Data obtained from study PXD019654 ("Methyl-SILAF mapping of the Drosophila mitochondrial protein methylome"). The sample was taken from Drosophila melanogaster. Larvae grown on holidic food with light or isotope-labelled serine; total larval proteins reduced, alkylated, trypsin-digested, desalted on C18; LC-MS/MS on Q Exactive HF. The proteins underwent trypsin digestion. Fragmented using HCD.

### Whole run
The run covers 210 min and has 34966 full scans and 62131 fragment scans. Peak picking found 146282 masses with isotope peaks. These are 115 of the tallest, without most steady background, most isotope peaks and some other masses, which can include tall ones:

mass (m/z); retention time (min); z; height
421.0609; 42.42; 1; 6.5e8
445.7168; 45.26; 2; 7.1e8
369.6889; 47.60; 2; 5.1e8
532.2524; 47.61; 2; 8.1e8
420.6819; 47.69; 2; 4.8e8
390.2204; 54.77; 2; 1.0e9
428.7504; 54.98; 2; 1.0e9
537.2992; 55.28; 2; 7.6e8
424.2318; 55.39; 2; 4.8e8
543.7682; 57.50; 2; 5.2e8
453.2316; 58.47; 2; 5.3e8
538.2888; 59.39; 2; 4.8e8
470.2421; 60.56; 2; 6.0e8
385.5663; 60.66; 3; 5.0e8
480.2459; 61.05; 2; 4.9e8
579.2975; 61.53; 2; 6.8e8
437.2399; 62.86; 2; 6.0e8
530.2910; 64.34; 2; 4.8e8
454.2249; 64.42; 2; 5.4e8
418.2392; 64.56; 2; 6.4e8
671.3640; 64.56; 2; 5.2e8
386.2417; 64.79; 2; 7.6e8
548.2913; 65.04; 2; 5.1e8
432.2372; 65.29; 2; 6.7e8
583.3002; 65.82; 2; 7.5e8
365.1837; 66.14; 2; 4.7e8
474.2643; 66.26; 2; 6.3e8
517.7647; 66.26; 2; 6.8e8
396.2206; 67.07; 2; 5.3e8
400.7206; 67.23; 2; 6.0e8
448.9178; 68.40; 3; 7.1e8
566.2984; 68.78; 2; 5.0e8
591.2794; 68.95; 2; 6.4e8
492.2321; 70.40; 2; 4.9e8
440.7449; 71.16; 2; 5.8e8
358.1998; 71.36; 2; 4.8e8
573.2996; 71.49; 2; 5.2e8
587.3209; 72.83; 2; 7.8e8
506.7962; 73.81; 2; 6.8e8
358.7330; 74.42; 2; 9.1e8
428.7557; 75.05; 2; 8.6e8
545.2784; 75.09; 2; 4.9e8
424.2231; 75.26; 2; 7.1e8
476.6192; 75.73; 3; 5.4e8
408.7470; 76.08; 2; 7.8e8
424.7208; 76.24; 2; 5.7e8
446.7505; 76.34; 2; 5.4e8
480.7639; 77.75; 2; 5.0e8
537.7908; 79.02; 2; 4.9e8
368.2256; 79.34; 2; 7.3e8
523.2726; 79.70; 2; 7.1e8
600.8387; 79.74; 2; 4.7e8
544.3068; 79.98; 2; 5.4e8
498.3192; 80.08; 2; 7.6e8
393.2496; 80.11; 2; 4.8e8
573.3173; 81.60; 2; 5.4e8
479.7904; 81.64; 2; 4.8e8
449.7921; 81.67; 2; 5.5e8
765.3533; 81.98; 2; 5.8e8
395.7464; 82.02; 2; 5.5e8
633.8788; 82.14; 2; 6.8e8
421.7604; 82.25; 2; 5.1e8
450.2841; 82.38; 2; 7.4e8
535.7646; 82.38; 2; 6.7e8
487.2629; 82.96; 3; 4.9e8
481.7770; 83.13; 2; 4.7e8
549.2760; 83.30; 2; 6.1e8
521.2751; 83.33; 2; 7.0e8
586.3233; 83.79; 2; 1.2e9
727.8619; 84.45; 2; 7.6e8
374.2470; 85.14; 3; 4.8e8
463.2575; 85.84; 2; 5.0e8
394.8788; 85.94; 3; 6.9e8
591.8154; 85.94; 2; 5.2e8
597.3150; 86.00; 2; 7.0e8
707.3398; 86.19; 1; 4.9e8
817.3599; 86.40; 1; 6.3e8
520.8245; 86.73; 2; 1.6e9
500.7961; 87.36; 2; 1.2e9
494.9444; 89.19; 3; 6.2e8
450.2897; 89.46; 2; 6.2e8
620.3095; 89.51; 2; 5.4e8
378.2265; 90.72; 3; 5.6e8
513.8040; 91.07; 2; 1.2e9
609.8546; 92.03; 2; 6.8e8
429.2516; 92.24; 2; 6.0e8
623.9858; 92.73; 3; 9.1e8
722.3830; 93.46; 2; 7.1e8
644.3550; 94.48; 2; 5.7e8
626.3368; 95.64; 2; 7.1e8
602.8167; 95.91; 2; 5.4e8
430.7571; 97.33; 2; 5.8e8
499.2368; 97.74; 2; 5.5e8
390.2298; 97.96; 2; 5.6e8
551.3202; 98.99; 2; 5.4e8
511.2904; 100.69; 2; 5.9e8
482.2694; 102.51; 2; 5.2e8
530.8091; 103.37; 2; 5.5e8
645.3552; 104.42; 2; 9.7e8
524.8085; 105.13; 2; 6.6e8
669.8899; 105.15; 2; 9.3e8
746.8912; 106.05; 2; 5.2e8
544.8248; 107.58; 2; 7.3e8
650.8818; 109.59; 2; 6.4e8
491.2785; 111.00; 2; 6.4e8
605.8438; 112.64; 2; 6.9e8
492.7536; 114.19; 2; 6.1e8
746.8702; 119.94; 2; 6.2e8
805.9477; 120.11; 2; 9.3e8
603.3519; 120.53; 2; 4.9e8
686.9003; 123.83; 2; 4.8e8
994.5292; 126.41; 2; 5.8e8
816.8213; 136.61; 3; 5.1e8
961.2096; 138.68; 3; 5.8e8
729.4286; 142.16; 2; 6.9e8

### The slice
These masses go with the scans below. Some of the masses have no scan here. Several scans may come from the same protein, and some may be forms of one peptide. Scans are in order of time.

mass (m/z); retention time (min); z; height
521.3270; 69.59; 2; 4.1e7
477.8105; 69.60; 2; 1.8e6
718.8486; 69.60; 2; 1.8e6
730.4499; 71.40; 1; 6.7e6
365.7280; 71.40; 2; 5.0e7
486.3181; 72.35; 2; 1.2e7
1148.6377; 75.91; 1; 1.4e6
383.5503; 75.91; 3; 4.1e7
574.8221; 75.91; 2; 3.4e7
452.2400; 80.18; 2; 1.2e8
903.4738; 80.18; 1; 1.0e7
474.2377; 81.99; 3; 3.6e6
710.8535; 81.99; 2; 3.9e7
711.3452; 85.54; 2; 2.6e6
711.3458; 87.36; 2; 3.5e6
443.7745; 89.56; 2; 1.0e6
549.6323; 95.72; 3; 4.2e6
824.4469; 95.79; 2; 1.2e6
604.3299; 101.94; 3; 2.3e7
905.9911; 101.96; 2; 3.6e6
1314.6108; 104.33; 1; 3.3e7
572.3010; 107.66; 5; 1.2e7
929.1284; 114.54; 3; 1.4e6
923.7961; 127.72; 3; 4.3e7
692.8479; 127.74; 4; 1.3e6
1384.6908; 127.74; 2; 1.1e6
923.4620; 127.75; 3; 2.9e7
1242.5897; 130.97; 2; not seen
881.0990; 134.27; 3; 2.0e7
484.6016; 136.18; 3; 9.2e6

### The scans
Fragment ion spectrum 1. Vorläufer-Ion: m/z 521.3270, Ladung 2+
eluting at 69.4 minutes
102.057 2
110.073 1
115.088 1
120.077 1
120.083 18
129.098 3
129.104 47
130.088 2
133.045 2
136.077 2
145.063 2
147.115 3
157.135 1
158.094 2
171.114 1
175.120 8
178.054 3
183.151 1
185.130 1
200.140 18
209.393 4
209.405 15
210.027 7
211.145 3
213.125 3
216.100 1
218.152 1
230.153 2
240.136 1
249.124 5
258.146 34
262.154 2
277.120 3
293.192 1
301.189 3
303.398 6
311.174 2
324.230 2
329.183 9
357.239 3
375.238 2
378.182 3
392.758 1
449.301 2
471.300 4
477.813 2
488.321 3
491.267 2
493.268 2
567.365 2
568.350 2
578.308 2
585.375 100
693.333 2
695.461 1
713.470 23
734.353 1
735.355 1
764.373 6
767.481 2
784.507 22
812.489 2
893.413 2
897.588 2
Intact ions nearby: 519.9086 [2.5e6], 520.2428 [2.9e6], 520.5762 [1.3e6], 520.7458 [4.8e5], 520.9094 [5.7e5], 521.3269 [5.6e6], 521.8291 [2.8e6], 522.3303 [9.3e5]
Leading candidate: SGLAKPLLSR
Reliability: very high, 99%
Other contenders: n/a
From: Delta-1-pyrroline-5-carboxylate synthase (P5CS, Q9VNW6)
Fragment annotation:
* 145.06 = b2+
* 157.14 = LA-CO internal
* 158.09 = y1-NH3+
* 171.11 = GL internal
* 175.12 = y1+
* 183.15 = PL-CO internal
* 185.13 = LA internal
* 200.14 = AK internal
* 211.15 = PL internal
* 230.15 = a3+
* 240.14 = b3-H2O+
* 258.15 = b3+
* 262.15 = y2+
* 293.19 = y5++
* 301.19 = a4+
* 311.17 = b4-H2O+
* 324.23 = PLL internal
* 329.18 = b4+
* 357.24 = y6++
* 375.24 = y3+
* 392.76 = y7++
* 449.30 = y8++
* 471.30 = y4-NH3+
* 477.81 = y9++
* 488.32 = y4+
* 567.37 = y5-H2O+
* 568.35 = y5-NH3+
* 585.38 = y5+
* 695.46 = y6-H2O+
* 713.47 = y6+
* 767.48 = y7-NH3+
* 784.51 = y7+
* 897.59 = y8+

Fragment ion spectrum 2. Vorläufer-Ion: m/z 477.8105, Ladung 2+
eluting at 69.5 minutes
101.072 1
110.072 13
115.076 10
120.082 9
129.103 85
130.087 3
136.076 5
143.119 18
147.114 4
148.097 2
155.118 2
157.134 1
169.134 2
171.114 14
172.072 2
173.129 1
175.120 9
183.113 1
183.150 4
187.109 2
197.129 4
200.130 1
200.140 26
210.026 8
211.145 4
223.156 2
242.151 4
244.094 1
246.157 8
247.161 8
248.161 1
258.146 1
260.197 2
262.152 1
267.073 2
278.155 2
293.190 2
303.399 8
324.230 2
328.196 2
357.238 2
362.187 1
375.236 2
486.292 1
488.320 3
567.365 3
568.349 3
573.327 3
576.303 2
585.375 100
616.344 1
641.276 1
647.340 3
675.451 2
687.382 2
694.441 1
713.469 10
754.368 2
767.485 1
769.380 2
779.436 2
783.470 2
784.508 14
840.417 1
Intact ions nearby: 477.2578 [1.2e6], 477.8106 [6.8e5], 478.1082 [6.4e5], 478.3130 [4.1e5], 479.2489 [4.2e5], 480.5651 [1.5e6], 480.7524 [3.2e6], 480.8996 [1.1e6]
Relative to scan 1, the neutral mass is about 87.03 Da lighter. The two peak together, so the shorter may have broken off the longer in the ion source. Recurring here: scan 1's y2+, y3+, y4+, y5+, y5++, y6+, y6++ and y7+. Moved by the same mass: that scan's b3+ to 171.11 (b2+ here), b4+ to 242.15 (b3+ here).
Leading candidate: GLAKPLLSR
Reliability: very high, 99%
Other contenders: n/a
From: Delta-1-pyrroline-5-carboxylate synthase (P5CS, Q9VNW6)
Fragment annotation:
* 143.12 = a2+
* 171.11 = b2+
* 175.12 = y1+
* 183.15 = PL-CO internal
* 200.14 = AK internal
* 211.15 = PL internal
* 242.15 = b3+
* 262.15 = y2+
* 293.19 = y5++
* 324.23 = PLL internal
* 357.24 = y6++
* 375.24 = y3+
* 488.32 = y4+
* 567.37 = y5-H2O+
* 568.35 = y5-NH3+
* 585.38 = y5+
* 675.45 = b7-H2O+
* 713.47 = y6+
* 767.49 = y7-NH3+
* 784.51 = y7+

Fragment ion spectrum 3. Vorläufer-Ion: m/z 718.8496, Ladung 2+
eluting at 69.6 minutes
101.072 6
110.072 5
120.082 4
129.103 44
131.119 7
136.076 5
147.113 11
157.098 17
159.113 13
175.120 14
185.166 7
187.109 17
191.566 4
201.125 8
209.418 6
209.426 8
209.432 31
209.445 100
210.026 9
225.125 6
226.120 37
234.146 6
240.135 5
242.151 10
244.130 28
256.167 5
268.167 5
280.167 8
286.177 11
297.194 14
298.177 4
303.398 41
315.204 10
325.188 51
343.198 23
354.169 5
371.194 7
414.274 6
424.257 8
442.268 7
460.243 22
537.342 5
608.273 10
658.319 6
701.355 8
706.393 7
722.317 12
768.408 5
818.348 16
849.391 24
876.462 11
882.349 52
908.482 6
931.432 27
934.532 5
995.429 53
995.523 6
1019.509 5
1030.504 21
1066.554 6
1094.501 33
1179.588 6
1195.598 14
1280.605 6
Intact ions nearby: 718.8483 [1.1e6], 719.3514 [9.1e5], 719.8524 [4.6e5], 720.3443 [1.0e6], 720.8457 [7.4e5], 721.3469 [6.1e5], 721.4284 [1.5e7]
Leading candidate: GVSVVIC(cam)NGM(ox)QEK
Reliability: very high, 99%
Other contenders: n/a
From: Delta-1-pyrroline-5-carboxylate synthase (P5CS, Q9VNW6)
Fragment annotation:
* 101.07 = Imm-Q
* 129.10 = a2+
* 147.11 = y1+
* 157.10 = b2+
* 159.11 = VS-CO internal
* 187.11 = VS internal
* 226.12 = b3-H2O+
* 244.13 = b3+
* 268.17 = VSV-H2O internal
* 286.18 = VSV internal
* 315.20 = a4+
* 325.19 = b4-H2O+
* 343.20 = b4+
* 414.27 = a5+
* 424.26 = b5-H2O+
* 442.27 = b5+
* 537.34 = b6-H2O+
* 608.27 = y5+
* 658.32 = y6-CH4SO+
* 722.32 = y6+
* 818.35 = y7-CH4SO+
* 882.35 = y7+
* 931.43 = y8-CH4SO+
* 995.43 = y8+
* 1030.50 = y9-CH4SO+
* 1094.50 = y9+
* 1280.61 = y11+
Probably co-isolated: LQEASTTSAPIYR, charge 2, m/z 718.88; its peaks: y1+ 175.12, b2+ 242.15, b3+ 371.19, y6+ 706.39, y8+ 908.48, y9+ 995.52, y10+ 1066.55, y11+ 1195.60

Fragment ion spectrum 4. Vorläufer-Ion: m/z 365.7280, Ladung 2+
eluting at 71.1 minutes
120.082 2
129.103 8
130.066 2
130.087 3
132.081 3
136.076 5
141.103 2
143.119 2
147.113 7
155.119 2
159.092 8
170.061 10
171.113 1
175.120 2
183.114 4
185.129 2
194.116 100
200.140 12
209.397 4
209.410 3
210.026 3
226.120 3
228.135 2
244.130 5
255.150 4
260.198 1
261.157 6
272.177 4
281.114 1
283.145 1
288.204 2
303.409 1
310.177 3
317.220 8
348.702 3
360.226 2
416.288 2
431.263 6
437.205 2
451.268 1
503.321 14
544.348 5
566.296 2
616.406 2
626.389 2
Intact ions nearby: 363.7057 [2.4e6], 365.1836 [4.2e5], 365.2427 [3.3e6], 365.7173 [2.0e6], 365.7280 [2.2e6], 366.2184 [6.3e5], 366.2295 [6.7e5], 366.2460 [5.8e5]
Leading candidate: NLSVGLK
Reliability: very high, 99%
Other contenders: n/a
From: Delta-1-pyrroline-5-carboxylate synthase (P5CS, Q9VNW6)
Fragment annotation:
* 129.10 = y1-H2O+
* 130.09 = y1-NH3+
* 147.11 = y1+
* 200.14 = a2+
* 228.14 = b2+
* 260.20 = y2+
* 317.22 = y3+
* 416.29 = y4+
* 503.32 = y5+
* 616.41 = y6+

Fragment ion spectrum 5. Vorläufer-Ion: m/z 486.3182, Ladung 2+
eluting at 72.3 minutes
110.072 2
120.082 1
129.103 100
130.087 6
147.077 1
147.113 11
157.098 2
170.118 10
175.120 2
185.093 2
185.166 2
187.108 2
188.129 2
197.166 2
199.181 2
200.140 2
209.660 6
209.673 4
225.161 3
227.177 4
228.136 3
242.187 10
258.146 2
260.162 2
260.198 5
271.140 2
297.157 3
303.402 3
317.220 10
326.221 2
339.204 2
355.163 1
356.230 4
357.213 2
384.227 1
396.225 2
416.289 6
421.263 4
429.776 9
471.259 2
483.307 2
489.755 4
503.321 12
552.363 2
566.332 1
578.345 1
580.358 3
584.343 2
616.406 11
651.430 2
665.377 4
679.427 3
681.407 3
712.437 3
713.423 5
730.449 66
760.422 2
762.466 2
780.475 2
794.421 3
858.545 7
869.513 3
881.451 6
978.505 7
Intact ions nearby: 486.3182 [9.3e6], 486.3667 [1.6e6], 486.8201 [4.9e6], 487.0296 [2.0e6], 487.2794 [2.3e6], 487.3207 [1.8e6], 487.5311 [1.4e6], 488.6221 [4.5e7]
Against scan 4, the neutral mass is about 241.18 Da heavier. Shared peaks include scan 4's y1+, y2+, y3+, y4+, y5+ and y6+.
Leading candidate: LKNLSVGLK
Reliability: very high, 99%
Other contenders: n/a
From: Delta-1-pyrroline-5-carboxylate synthase (P5CS, Q9VNW6)
Fragment annotation:
* 129.10 = y1-H2O+
* 130.09 = y1-NH3+
* 147.11 = y1+
* 157.10 = VG internal
* 187.11 = SV internal
* 200.14 = NL-CO internal
* 225.16 = b2-NH3+
* 228.14 = NL internal
* 242.19 = b2+
* 260.20 = y2+
* 317.22 = y3+
* 339.20 = b3-NH3+
* 356.23 = b3+
* 357.21 = y7-NH3++
* 416.29 = y4+
* 421.26 = y8-NH3++
* 429.78 = y8++
* 503.32 = y5+
* 616.41 = y6+
* 712.44 = b7+
* 713.42 = y7-NH3+
* 730.45 = y7+
* 858.55 = y8+

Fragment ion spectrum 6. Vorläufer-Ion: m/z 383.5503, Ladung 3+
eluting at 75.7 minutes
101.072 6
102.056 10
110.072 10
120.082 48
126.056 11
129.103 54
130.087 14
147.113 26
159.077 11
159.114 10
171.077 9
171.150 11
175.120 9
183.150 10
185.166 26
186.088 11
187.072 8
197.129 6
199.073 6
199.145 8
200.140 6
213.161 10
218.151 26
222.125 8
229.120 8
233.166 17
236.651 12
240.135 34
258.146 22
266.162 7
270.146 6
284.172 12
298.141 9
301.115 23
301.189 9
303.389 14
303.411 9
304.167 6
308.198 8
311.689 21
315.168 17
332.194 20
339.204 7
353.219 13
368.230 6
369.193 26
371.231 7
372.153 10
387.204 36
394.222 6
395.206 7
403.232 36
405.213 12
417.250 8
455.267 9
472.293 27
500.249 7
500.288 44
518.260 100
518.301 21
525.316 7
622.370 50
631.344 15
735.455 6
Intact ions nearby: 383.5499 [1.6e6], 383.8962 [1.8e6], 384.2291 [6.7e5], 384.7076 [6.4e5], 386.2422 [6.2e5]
Leading candidate: EKFILDANAK
Reliability: very high, 99%
Other contenders: n/a
From: Delta-1-pyrroline-5-carboxylate synthase (P5CS, Q9VNW6)
Fragment annotation:
* 102.06 = a1+
* 120.08 = Imm-F
* 129.10 = y1-H2O+
* 130.09 = y1-NH3+
* 147.11 = y1+
* 159.08 = DA-CO internal
* 186.09 = AN internal
* 187.07 = DA internal
* 200.14 = y2-H2O+
* 218.15 = y2+
* 229.12 = LD internal
* 240.14 = b2-H2O+
* 258.15 = b2+
* 301.12 = DAN internal
* 315.17 = y3-NH3+
* 332.19 = y3+
* 372.15 = DANA internal
* 387.20 = b3-H2O+
* 403.23 = y4+
* 405.21 = b3+
* 500.25 = y5-H2O+
* 500.29 = b4-H2O+
* 518.26 = y5+
* 518.30 = b4+
* 631.34 = y6+

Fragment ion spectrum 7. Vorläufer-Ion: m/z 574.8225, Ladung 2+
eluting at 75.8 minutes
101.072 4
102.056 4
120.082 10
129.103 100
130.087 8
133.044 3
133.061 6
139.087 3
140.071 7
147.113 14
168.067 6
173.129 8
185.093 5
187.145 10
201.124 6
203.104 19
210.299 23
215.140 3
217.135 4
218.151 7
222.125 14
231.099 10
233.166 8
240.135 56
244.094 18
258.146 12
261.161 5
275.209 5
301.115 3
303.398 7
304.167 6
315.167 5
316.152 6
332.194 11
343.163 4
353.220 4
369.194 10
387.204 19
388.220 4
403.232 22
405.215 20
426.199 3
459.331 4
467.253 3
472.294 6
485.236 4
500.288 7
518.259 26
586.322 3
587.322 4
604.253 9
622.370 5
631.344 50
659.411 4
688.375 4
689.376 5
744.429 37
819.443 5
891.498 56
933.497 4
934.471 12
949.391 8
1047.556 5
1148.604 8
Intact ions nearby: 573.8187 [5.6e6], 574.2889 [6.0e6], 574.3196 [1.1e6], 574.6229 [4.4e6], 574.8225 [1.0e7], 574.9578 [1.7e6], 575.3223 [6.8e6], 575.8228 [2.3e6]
The same neutral mass as scan 6, at another charge and at about the same time. The peaks in common include scan 6's b2+, b3+, y1+, y2+, y3+, y4+, y5+ and y6+.
Leading candidate: EKFILDANAK
Reliability: very high, 99%
Other contenders: n/a
From: Delta-1-pyrroline-5-carboxylate synthase (P5CS, Q9VNW6)
Fragment annotation:
* 102.06 = a1+
* 120.08 = Imm-F
* 129.10 = y1-H2O+
* 130.09 = y1-NH3+
* 147.11 = y1+
* 201.12 = y2-NH3+
* 218.15 = y2+
* 233.17 = FI-CO internal
* 240.14 = b2-H2O+
* 258.15 = b2+
* 261.16 = FI internal
* 301.12 = DAN internal
* 315.17 = y3-NH3+
* 332.19 = y3+
* 387.20 = b3-H2O+
* 403.23 = y4+
* 405.22 = b3+
* 500.29 = b4-H2O+
* 518.26 = y5+
* 631.34 = y6+
* 744.43 = y7+
* 891.50 = y8+

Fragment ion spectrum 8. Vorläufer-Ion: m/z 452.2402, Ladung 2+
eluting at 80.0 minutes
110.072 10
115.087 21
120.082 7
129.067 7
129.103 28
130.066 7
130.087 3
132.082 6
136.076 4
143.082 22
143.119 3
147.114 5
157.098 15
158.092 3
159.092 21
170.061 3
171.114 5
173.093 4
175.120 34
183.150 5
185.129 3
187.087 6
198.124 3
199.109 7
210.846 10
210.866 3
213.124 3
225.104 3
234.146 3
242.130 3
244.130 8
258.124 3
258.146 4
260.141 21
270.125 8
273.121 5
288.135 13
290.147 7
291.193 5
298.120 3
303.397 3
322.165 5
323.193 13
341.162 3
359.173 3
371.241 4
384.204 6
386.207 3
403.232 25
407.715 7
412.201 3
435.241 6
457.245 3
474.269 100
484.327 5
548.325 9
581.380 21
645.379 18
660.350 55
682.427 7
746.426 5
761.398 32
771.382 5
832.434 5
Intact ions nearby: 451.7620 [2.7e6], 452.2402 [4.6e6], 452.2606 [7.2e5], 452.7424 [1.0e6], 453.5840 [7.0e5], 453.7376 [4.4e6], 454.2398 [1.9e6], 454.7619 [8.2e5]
Leading candidate: AATWALDR
Reliability: very high, 99%
Other contenders: n/a
From: Delta-1-pyrroline-5-carboxylate synthase (P5CS, Q9VNW6)
Fragment annotation:
* 115.09 = a2+
* 143.08 = b2+
* 158.09 = y1-NH3+
* 159.09 = Imm-W
* 173.09 = AT internal
* 175.12 = y1+
* 185.13 = AL internal
* 244.13 = b3+
* 258.12 = WA internal
* 260.14 = TW-CO internal
* 270.13 = TW-H2O internal
* 273.12 = y2-NH3+
* 288.14 = TW internal
* 290.15 = y2+
* 322.17 = y5-NH3++
* 341.16 = ATW-H2O internal
* 359.17 = ATW internal
* 386.21 = y3-NH3+
* 403.23 = y3+
* 407.72 = y7-H2O++
* 412.20 = b4-H2O+
* 457.25 = y4-NH3+
* 474.27 = y4+
* 660.35 = y5+
* 761.40 = y6+
* 832.43 = y7+

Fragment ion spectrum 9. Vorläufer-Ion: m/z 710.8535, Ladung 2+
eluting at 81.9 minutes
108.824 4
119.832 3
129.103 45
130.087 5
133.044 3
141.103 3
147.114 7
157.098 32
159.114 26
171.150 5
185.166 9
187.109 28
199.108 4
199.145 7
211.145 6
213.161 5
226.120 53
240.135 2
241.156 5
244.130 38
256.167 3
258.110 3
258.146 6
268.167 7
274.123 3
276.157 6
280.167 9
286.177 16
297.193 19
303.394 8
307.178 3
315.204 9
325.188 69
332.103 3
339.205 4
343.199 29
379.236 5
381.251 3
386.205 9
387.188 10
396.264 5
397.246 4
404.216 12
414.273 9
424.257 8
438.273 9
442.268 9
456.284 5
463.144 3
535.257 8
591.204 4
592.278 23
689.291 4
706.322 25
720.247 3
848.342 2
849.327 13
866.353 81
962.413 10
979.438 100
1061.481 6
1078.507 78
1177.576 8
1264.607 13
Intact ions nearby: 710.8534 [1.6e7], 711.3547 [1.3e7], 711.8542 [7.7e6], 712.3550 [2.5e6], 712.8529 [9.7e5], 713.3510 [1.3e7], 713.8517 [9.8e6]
Against scan 3, this peptide measures about 15.99 Da lighter. Shared peaks include scan 3's b2+, b3+, b4+, b5+ and y1+. Shifted by that mass: scan 3's y5+ to 592.28, y6+ to 706.32, y7+ to 866.35, y8+ to 979.44, y9+ to 1078.51.
Leading candidate: GVSVVIC(cam)NGMQEK
Reliability: very high, 99%
Other contenders: n/a
From: Delta-1-pyrroline-5-carboxylate synthase (P5CS, Q9VNW6)
Fragment annotation:
* 129.10 = a2+
* 130.09 = y1-NH3+
* 133.04 = Imm-C(cam)
* 147.11 = y1+
* 157.10 = b2+
* 159.11 = VS-CO internal
* 171.15 = VV-CO internal
* 185.17 = VI-CO internal
* 187.11 = VS internal
* 199.15 = VV internal
* 213.16 = VI internal
* 226.12 = b3-H2O+
* 244.13 = b3+
* 258.11 = QE internal
* 258.15 = y2-H2O+
* 268.17 = VSV-H2O internal
* 274.12 = IC(cam) internal
* 276.16 = y2+
* 286.18 = VSV internal
* 315.20 = a4+
* 325.19 = b4-H2O+
* 332.10 = C(cam)NG internal
* 343.20 = b4+
* 386.21 = y3-H2O+
* 387.19 = y3-NH3+
* 404.22 = y3+
* 414.27 = a5+
* 424.26 = b5-H2O+
* 442.27 = b5+
* 463.14 = C(cam)NGM internal
* 535.26 = y4+
* 592.28 = y5+
* 689.29 = y6-NH3+
* 706.32 = y6+
* 848.34 = y7-H2O+
* 849.33 = y7-NH3+
* 866.35 = y7+
* 962.41 = y8-NH3+
* 979.44 = y8+
* 1061.48 = y9-NH3+
* 1078.51 = y9+
* 1177.58 = y10+
* 1264.61 = y11+

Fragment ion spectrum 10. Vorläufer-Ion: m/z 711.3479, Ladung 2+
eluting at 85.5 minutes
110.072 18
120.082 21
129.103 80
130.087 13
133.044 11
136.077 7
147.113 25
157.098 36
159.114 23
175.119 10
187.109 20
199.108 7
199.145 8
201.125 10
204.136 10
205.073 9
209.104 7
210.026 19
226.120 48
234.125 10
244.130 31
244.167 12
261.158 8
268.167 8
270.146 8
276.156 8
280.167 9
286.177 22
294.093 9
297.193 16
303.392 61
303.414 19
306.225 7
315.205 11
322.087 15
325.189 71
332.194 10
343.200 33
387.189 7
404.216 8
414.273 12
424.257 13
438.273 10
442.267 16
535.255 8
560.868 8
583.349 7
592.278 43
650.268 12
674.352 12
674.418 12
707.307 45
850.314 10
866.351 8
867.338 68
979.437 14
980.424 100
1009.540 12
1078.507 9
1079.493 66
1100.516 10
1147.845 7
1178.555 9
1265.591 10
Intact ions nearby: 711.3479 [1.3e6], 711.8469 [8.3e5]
Against scan 9, the neutral mass is about 0.99 Da heavier. Shared peaks include that scan's b3+, b4+, b5+, y1+, y2+, y3+, y4+ and y5+. Moved by the same mass: that scan's y6+ to 707.31, y7+ to 867.34, y8+ to 980.42, y9+ to 1079.49, y10+ to 1178.56.
Leading candidate: GVSVVIC(cam)N(deam)GMQEK
Reliability: very high, 99%
Other contenders: n/a
From: Delta-1-pyrroline-5-carboxylate synthase (P5CS, Q9VNW6)
Fragment annotation:
* 129.10 = a2+
* 130.09 = y1-NH3+
* 133.04 = Imm-C(cam)
* 147.11 = y1+
* 157.10 = b2+
* 159.11 = VS-CO internal
* 187.11 = VS internal
* 199.15 = VV internal
* 226.12 = b3-H2O+
* 244.13 = b3+
* 268.17 = VSV-H2O internal
* 276.16 = y2+
* 286.18 = VSV internal
* 315.21 = a4+
* 325.19 = b4-H2O+
* 343.20 = b4+
* 387.19 = y3-NH3+
* 404.22 = y3+
* 414.27 = a5+
* 424.26 = b5-H2O+
* 442.27 = b5+
* 535.26 = y4+
* 592.28 = y5+
* 707.31 = y6+
* 850.31 = y7-NH3+
* 867.34 = y7+
* 980.42 = y8+
* 1079.49 = y9+
* 1178.56 = y10+
* 1265.59 = y11+

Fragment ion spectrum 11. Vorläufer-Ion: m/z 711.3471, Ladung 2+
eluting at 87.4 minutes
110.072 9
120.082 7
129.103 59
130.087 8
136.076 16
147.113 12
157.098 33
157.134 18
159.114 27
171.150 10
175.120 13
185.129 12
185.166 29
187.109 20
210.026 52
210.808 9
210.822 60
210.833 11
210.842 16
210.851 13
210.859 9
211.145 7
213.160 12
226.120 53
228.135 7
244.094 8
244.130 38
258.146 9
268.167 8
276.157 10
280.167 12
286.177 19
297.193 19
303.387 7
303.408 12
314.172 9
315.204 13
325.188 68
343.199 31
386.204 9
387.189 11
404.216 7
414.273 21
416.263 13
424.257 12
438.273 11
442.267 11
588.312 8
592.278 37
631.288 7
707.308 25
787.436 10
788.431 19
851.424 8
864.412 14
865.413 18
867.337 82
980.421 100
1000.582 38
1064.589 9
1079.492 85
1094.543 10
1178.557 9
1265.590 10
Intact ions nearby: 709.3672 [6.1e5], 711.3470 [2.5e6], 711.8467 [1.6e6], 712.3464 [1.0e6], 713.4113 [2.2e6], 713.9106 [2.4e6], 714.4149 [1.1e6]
The same precursor as scan 10, but 2 min later. The peaks in common include scan 10's y3+, y5+, y6+, y7+, y8+, y9+, y10+ and y11+.
Leading candidate: GVSVVIC(cam)N(deam)GMQEK
Reliability: very high, 99%
Other contenders: n/a
From: Delta-1-pyrroline-5-carboxylate synthase (P5CS, Q9VNW6)
Fragment annotation:
* 129.10 = a2+
* 130.09 = y1-NH3+
* 147.11 = y1+
* 157.10 = b2+
* 159.11 = VS-CO internal
* 185.17 = VI-CO internal
* 187.11 = VS internal
* 213.16 = VI internal
* 226.12 = b3-H2O+
* 244.13 = b3+
* 258.15 = y2-H2O+
* 268.17 = VSV-H2O internal
* 276.16 = y2+
* 286.18 = VSV internal
* 315.20 = a4+
* 325.19 = b4-H2O+
* 343.20 = b4+
* 386.20 = y3-H2O+
* 387.19 = y3-NH3+
* 404.22 = y3+
* 414.27 = a5+
* 424.26 = b5-H2O+
* 442.27 = b5+
* 592.28 = y5+
* 707.31 = y6+
* 867.34 = y7+
* 980.42 = y8+
* 1079.49 = y9+
* 1178.56 = y10+
* 1265.59 = y11+

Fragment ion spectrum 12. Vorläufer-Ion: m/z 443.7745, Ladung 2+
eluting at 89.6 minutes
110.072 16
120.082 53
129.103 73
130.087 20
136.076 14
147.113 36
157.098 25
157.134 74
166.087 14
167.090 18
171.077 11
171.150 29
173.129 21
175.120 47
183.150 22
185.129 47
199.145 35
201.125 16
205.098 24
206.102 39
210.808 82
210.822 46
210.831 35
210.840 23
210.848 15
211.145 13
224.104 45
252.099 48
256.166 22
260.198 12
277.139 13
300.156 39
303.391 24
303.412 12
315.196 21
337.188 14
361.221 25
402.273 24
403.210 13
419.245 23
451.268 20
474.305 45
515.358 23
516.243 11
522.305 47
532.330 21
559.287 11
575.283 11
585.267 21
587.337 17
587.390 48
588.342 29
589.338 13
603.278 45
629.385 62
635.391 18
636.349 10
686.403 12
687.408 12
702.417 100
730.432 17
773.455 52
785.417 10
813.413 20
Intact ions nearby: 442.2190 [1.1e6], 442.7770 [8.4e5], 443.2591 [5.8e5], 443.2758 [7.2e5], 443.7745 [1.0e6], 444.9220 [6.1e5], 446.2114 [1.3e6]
Leading candidate: LADLLVSR
Reliability: very high, 99%
Other contenders: n/a
From: Delta-1-pyrroline-5-carboxylate synthase (P5CS, Q9VNW6)
Fragment annotation:
* 157.13 = a2+
* 175.12 = y1+
* 185.13 = b2+
* 300.16 = b3+
* 361.22 = y3+
* 474.31 = y4+
* 587.39 = y5+
* 702.42 = y6+
* 773.46 = y7+

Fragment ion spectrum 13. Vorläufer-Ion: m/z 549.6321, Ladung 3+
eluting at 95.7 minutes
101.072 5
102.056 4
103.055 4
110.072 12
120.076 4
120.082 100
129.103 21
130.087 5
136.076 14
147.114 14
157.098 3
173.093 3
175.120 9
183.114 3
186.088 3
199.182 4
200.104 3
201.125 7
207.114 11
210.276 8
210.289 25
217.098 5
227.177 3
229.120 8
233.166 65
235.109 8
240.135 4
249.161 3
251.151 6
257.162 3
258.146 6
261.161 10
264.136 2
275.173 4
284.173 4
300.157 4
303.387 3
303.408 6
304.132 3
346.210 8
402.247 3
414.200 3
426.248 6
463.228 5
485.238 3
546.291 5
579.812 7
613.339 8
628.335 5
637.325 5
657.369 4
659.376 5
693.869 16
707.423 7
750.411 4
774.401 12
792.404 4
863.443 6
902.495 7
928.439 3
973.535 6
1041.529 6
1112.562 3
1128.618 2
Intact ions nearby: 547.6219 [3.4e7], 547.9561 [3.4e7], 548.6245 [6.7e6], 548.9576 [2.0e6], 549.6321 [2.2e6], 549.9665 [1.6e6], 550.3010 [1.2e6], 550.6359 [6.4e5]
Leading candidate: FILDANAKDLAEAQK
Reliability: very high, 99%
Other contenders: n/a
From: Delta-1-pyrroline-5-carboxylate synthase (P5CS, Q9VNW6)
Fragment annotation:
* 101.07 = Imm-Q
* 102.06 = Imm-E
* 120.08 = Imm-F
* 129.10 = y1-H2O+
* 130.09 = y1-NH3+
* 147.11 = y1+
* 186.09 = AN internal
* 199.18 = IL-CO internal
* 200.10 = AQ internal
* 201.13 = LD-CO internal
* 227.18 = IL internal
* 229.12 = LD internal
* 233.17 = a2+
* 257.16 = y2-H2O+
* 258.15 = y2-NH3+
* 261.16 = b2+
* 275.17 = y2+
* 300.16 = LDA internal
* 346.21 = y3+
* 414.20 = LDAN internal
* 546.29 = y5+
* 579.81 = y11++
* 637.33 = y12++
* 659.38 = y6+
* 693.87 = y13++
* 750.41 = y14++
* 774.40 = y7+
* 902.50 = y8+
* 973.54 = y9+

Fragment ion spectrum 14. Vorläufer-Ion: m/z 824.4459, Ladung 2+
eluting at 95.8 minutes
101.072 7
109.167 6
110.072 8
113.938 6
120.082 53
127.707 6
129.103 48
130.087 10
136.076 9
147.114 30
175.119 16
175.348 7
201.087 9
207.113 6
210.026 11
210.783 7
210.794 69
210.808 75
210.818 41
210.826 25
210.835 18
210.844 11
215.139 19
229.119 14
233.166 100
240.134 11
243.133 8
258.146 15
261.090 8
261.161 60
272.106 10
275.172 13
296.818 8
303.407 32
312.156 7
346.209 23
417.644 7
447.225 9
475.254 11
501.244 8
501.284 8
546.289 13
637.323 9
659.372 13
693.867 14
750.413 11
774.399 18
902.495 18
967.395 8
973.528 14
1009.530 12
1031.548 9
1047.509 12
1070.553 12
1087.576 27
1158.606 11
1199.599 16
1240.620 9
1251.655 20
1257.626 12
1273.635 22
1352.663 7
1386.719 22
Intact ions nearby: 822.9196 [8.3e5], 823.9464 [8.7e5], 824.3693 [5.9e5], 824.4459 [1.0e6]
Leading candidate: FILDANAKDLAEAQK via the M+1 peak
Reliability: very high, 99%
Other contenders: n/a
From: Delta-1-pyrroline-5-carboxylate synthase (P5CS, Q9VNW6)
Fragment annotation:
* 101.07 = Imm-Q
* 120.08 = Imm-F
* 129.10 = y1-H2O+
* 130.09 = y1-NH3+
* 147.11 = y1+
* 201.09 = AE internal
* 229.12 = LD internal
* 233.17 = a2+
* 258.15 = y2-NH3+
* 261.16 = b2+
* 275.17 = y2+
* 346.21 = y3+
* 475.25 = y4+
* 546.29 = y5+
* 637.32 = y12++
* 659.37 = y6+
* 693.87 = y13++
* 750.41 = y14++
* 774.40 = y7+
* 902.50 = y8+
* 973.53 = y9+
* 1070.55 = y10-NH3+
* 1087.58 = y10+
* 1158.61 = y11+
* 1273.64 = y12+
* 1386.72 = y13+

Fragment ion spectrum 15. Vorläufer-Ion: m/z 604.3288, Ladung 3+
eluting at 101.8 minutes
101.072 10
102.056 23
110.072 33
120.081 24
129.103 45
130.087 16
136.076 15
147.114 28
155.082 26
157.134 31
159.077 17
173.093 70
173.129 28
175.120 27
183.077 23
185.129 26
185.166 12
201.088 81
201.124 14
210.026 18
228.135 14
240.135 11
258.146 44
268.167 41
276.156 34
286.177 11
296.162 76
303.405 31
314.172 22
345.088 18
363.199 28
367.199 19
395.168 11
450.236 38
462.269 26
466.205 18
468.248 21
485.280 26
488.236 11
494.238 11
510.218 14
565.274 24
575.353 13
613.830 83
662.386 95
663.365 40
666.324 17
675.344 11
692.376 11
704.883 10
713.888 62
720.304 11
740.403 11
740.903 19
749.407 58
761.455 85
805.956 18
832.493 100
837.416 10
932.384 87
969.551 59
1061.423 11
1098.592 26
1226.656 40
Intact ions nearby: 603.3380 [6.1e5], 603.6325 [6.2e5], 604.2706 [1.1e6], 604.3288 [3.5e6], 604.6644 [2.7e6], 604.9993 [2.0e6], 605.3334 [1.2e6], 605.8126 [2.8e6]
Leading candidate: EALATVGAEHAVSLVSTR
Reliability: very high, 99%
Other contenders: n/a
From: Delta-1-pyrroline-5-carboxylate synthase (P5CS, Q9VNW6)
Fragment annotation:
* 102.06 = a1+
* 110.07 = Imm-H
* 157.13 = AL-CO internal
* 173.09 = a2+
* 173.13 = TV-CO internal
* 175.12 = y1+
* 183.08 = b2-H2O+
* 185.13 = AL internal
* 201.09 = b2+
* 201.12 = TV internal
* 228.14 = VGA internal
* 240.14 = TVG-H2O internal
* 258.15 = TVG internal
* 286.18 = a3+
* 296.16 = b3-H2O+
* 314.17 = b3+
* 363.20 = y3+
* 367.20 = b4-H2O+
* 395.17 = GAEH internal
* 462.27 = y4+
* 468.25 = b5-H2O+
* 485.28 = y9++
* 575.35 = y5+
* 613.83 = y12++
* 662.39 = y6+
* 663.37 = y13++
* 704.88 = y14-H2O++
* 713.89 = y14++
* 740.40 = y15-H2O++
* 740.90 = y15-H2O++ 13C
* 749.41 = y15++
* 761.46 = y7+
* 805.96 = y16++
* 832.49 = y8+
* 969.55 = y9+
* 1098.59 = y10+
* 1226.66 = y12+

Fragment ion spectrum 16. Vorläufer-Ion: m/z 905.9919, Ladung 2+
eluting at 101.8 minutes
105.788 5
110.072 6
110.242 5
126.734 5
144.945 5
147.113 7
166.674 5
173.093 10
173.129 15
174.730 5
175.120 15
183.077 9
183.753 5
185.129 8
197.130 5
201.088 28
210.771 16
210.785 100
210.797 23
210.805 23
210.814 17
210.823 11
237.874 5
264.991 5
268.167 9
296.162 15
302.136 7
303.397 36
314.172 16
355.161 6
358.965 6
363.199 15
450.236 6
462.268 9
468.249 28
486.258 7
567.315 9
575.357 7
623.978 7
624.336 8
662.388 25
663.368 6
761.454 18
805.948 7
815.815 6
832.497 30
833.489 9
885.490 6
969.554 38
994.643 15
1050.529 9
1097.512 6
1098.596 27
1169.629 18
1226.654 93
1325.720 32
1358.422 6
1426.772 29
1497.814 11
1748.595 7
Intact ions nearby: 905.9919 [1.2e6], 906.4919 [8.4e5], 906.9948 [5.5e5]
Same neutral mass as scan 15, at another charge and at about the same time. Shared peaks include scan 15's y6+, y7+, y8+, y9+, y10+, y12+, y13++ and y16++.
Leading candidate: EALATVGAEHAVSLVSTR
Reliability: very high, 99%
Other contenders: n/a
From: Delta-1-pyrroline-5-carboxylate synthase (P5CS, Q9VNW6)
Fragment annotation:
* 110.07 = Imm-H
* 173.09 = a2+
* 175.12 = y1+
* 183.08 = b2-H2O+
* 185.13 = AL internal
* 201.09 = b2+
* 296.16 = b3-H2O+
* 314.17 = b3+
* 363.20 = y3+
* 462.27 = y4+
* 468.25 = b5-H2O+
* 486.26 = b5+
* 567.32 = b6-H2O+
* 575.36 = y5+
* 624.34 = b7-H2O+
* 662.39 = y6+
* 663.37 = y13++
* 761.45 = y7+
* 805.95 = y16++
* 832.50 = y8+
* 969.55 = y9+
* 1050.53 = b11+
* 1098.60 = y10+
* 1169.63 = y11+
* 1226.65 = y12+
* 1325.72 = y13+
* 1426.77 = y14+
* 1497.81 = y15+

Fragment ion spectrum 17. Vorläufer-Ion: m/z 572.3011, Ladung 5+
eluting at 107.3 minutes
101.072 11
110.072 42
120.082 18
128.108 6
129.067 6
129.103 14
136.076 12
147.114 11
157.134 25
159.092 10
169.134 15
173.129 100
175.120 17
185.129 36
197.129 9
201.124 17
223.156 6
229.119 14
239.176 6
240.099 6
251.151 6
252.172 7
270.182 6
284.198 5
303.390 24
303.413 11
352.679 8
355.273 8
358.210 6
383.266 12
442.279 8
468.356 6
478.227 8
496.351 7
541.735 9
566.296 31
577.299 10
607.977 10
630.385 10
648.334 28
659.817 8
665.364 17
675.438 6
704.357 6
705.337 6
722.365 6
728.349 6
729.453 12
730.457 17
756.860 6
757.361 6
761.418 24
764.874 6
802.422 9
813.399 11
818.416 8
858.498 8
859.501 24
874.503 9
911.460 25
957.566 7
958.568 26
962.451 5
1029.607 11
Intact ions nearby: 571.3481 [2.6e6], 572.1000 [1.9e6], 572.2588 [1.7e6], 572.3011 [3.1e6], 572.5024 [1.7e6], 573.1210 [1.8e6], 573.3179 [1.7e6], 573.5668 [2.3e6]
Leading candidate: SIQQQSLHIPVLGHAEGVC(cam)HVYIDR via the M+1 peak
Reliability: high, 90%
Other contenders: n/a
From: Delta-1-pyrroline-5-carboxylate synthase (P5CS, Q9VNW6)
Fragment annotation:
* 101.07 = Imm-Q
* 110.07 = Imm-H
* 136.08 = Imm-Y
* 169.13 = PV-CO internal
* 173.13 = a2+
* 175.12 = y1+
* 197.13 = PV internal
* 201.12 = b2+
* 223.16 = LH-CO internal
* 229.12 = ID internal
* 251.15 = LH internal
* 270.18 = VLG internal
* 566.30 = y4+
* 607.98 = y16+++
* 648.33 = y5-NH3+
* 659.82 = y11++
* 665.36 = y5+
* 728.35 = y12++
* 756.86 = y13++
* 757.36 = y13++ 13C
* 761.42 = b14-NH3++
* 802.42 = y6+
* 813.40 = y14++
* 911.46 = y16++
* 962.45 = y7+

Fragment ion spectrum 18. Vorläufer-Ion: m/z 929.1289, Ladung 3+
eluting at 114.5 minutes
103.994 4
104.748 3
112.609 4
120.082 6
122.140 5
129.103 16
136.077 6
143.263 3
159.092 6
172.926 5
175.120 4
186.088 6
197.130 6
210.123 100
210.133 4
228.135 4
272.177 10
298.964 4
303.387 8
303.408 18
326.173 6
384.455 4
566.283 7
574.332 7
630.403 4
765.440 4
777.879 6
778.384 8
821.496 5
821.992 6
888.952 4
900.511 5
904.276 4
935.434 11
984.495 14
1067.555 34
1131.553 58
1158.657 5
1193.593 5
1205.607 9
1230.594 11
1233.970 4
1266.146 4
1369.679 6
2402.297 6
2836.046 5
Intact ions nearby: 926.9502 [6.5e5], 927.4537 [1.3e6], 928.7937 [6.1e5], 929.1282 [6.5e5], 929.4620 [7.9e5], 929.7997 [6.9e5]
Leading candidate: KVGTFFTEATESANAVPVEVM(ox)AENAR via the M+1 peak
Reliability: low, 60%
Other contenders: n/a
From: Delta-1-pyrroline-5-carboxylate synthase (P5CS, Q9VNW6), if the peptide is right
Fragment annotation:
* 120.08 = Imm-F
* 175.12 = y1+
* 326.17 = PVE internal
* 566.28 = y10++
* 777.88 = b15++
* 778.38 = y15-H2O++
* 935.43 = y8+
* 1067.56 = y10-CH4SO+
* 1131.55 = y10+
* 1193.59 = b11-H2O+
* 1369.68 = b13+

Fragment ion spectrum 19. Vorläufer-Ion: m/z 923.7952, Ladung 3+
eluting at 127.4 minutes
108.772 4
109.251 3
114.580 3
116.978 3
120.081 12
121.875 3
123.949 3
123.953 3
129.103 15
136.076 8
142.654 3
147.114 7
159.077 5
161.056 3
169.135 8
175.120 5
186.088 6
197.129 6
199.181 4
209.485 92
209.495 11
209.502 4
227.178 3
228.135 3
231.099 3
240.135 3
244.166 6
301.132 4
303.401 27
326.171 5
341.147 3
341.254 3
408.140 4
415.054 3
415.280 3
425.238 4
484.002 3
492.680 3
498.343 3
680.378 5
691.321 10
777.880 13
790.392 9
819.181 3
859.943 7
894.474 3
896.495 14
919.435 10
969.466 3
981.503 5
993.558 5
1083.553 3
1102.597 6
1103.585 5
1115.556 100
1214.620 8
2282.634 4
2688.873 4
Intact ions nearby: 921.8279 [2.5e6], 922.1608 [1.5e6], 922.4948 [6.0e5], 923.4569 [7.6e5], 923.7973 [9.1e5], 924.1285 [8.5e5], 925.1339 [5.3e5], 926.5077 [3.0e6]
Leading candidate: KVGTFFTEATESANAVPVEVMAENAR via the M+1 peak
Reliability: high, 90%
Other contenders: n/a
From: Delta-1-pyrroline-5-carboxylate synthase (P5CS, Q9VNW6)
Fragment annotation:
* 120.08 = Imm-F
* 175.12 = y1+
* 326.17 = PVE internal
* 425.24 = VPVE internal
* 680.38 = b6+
* 691.32 = y6+
* 777.88 = b15++
* 790.39 = y7+
* 919.44 = y8+
* 981.50 = b9+
* 1115.56 = y10+
* 1214.62 = y11+

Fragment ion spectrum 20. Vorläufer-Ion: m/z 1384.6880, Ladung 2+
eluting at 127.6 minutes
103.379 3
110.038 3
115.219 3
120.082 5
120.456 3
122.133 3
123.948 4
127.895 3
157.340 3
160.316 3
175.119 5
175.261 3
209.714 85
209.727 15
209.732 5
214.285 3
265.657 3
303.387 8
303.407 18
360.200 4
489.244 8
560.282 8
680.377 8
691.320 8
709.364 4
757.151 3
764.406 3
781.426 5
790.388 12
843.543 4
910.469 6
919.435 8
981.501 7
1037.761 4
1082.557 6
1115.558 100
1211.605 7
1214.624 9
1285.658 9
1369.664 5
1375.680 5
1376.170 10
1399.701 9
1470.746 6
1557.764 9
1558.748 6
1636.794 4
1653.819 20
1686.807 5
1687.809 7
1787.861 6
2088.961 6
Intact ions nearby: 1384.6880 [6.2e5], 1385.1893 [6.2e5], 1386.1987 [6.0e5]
Leading candidate: KVGTFFTEATESANAVPVEVMAENAR
Reliability: very high, 99%
Other contenders: n/a
From: Delta-1-pyrroline-5-carboxylate synthase (P5CS, Q9VNW6)
Fragment annotation:
* 120.08 = Imm-F
* 175.12 = y1+
* 360.20 = y3+
* 489.24 = y4+
* 560.28 = y5+
* 680.38 = b6+
* 691.32 = y6+
* 764.41 = b7-NH3+
* 781.43 = b7+
* 790.39 = y7+
* 910.47 = b8+
* 919.44 = y8+
* 981.50 = b9+
* 1082.56 = b10+
* 1115.56 = y10+
* 1211.61 = b11+
* 1214.62 = y11+
* 1285.66 = y12+
* 1369.66 = b13+
* 1375.68 = prec-H2O++
* 1376.17 = prec-NH3++
* 1399.70 = y13+
* 1470.75 = y14+
* 1557.76 = y15+
* 1636.79 = b16-NH3+
* 1653.82 = b16+
* 1686.81 = y16+
* 1687.81 = y16+ 13C
* 1787.86 = y17+

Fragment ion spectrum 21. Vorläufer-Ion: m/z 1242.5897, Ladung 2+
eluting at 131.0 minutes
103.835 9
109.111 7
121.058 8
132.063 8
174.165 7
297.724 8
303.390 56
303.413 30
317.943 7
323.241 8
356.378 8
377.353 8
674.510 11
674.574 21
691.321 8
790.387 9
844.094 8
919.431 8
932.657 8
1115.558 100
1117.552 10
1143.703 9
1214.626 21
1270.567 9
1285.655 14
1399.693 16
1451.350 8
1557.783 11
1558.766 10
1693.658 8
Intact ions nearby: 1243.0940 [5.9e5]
Against scan 20, the neutral mass is about 284.20 Da lighter. Recurring here: that scan's y6+, y7+, y8+, y10+, y11+, y12+, y13+ and y15+.
Leading candidate: TFFTEATESANAVPVEVMAENAR
Reliability: high, 90%
Other contenders: n/a
From: Delta-1-pyrroline-5-carboxylate synthase (P5CS, Q9VNW6)
Fragment annotation:
* 691.32 = y6+
* 790.39 = y7+
* 919.43 = y8+
* 1115.56 = y10+
* 1214.63 = y11+
* 1270.57 = b12+
* 1285.66 = y12+
* 1399.69 = y13+
* 1557.78 = y15+

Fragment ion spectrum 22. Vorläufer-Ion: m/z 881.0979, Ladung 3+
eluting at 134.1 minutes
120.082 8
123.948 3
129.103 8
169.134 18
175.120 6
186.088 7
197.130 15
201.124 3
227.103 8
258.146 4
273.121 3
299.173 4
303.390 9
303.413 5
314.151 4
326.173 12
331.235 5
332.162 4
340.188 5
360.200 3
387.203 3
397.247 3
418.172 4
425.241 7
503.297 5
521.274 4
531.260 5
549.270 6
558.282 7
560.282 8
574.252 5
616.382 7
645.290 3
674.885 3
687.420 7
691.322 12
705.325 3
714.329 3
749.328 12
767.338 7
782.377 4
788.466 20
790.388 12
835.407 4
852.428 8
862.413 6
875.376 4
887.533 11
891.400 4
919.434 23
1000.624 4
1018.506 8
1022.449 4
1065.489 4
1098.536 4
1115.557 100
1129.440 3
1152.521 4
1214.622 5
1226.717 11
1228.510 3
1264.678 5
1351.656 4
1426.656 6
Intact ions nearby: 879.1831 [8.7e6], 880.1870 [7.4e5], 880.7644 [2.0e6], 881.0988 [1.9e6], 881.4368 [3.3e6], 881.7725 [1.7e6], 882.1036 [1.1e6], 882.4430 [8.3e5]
Leading candidate: VGTFFTEATESANAVPVEVMAENAR via the M+1 peak
Reliability: high, 90%
Other contenders: n/a
From: Delta-1-pyrroline-5-carboxylate synthase (P5CS, Q9VNW6)
Fragment annotation:
* 120.08 = Imm-F
* 129.10 = a2+
* 169.13 = VP-CO internal
* 175.12 = y1+
* 186.09 = AN internal
* 197.13 = VP internal
* 258.15 = b3+
* 273.12 = SAN internal
* 326.17 = PVE internal
* 360.20 = y3+
* 387.20 = b4-H2O+
* 425.24 = VPVE internal
* 558.28 = y10++
* 560.28 = y5+
* 691.32 = y6+
* 782.38 = b7+
* 790.39 = y7+
* 835.41 = b8-H2O+
* 919.43 = y8+
* 1018.51 = y9+
* 1065.49 = b10-H2O+
* 1098.54 = y10-NH3+
* 1115.56 = y10+
* 1152.52 = b11-H2O+
* 1214.62 = y11+
* 1426.66 = b14+

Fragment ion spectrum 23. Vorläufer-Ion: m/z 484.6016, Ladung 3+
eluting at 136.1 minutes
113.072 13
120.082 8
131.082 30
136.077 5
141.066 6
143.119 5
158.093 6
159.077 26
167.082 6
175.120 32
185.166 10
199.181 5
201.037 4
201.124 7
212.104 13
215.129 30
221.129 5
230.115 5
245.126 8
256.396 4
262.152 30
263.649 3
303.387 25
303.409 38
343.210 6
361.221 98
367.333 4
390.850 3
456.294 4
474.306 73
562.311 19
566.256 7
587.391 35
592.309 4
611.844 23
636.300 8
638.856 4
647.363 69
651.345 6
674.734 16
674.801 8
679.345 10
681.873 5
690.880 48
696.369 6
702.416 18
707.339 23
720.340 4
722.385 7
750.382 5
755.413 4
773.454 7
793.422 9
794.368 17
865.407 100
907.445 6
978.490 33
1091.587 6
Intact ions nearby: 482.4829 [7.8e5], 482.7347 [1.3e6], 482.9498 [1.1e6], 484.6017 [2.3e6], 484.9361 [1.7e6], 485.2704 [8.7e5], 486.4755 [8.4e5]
Leading candidate: none found

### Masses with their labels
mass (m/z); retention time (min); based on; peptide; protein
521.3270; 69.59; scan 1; SGLAKPLLSR; P5CS
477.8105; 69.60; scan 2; GLAKPLLSR; P5CS
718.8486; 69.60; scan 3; GVSVVIC(cam)NGM(ox)QEK; P5CS
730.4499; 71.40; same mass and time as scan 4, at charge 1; NLSVGLK; P5CS
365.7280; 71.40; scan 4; NLSVGLK; P5CS
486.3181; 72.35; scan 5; LKNLSVGLK; P5CS
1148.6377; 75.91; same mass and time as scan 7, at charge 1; EKFILDANAK; P5CS
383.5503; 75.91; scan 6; EKFILDANAK; P5CS
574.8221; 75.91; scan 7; EKFILDANAK; P5CS
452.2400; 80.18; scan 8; AATWALDR; P5CS
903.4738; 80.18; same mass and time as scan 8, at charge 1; AATWALDR; P5CS
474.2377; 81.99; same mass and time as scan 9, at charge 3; GVSVVIC(cam)NGMQEK; P5CS
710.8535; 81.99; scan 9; GVSVVIC(cam)NGMQEK; P5CS
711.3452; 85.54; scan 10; GVSVVIC(cam)N(deam)GMQEK; P5CS
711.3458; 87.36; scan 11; GVSVVIC(cam)N(deam)GMQEK; P5CS
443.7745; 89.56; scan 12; LADLLVSR; P5CS
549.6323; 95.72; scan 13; FILDANAKDLAEAQK; P5CS
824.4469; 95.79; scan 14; FILDANAKDLAEAQK via the M+1 peak; P5CS
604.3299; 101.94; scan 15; EALATVGAEHAVSLVSTR; P5CS
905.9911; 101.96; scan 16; EALATVGAEHAVSLVSTR; P5CS
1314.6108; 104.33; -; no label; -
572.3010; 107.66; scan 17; SIQQQSLHIPVLGHAEGVC(cam)HVYIDR via the M+1 peak; P5CS
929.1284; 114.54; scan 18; KVGTFFTEATESANAVPVEVM(ox)AENAR via the M+1 peak (uncertain); P5CS, if the peptide is right
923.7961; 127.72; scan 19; KVGTFFTEATESANAVPVEVMAENAR via the M+1 peak; P5CS
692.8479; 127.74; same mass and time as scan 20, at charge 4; KVGTFFTEATESANAVPVEVMAENAR; P5CS
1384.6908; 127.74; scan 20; KVGTFFTEATESANAVPVEVMAENAR; P5CS
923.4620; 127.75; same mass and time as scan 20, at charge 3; KVGTFFTEATESANAVPVEVMAENAR; P5CS
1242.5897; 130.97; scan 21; TFFTEATESANAVPVEVMAENAR; P5CS
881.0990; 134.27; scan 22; VGTFFTEATESANAVPVEVMAENAR via the M+1 peak; P5CS
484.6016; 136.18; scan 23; no label; -

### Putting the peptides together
- Scans 1, 2, 3, 4, 5, 6, 7, 8, 9, 10, 11, 12, 13, 14, 15, 16, 17, 19, 20, 21 and 22: 14 peptides of Delta-1-pyrroline-5-carboxylate synthase (P5CS, Q9VNW6). These scans cover residues 301-321, 331-356, 377-411, 419-427, 508-525 and 552-576 of its 776 residues. Scan 18 may belong here too.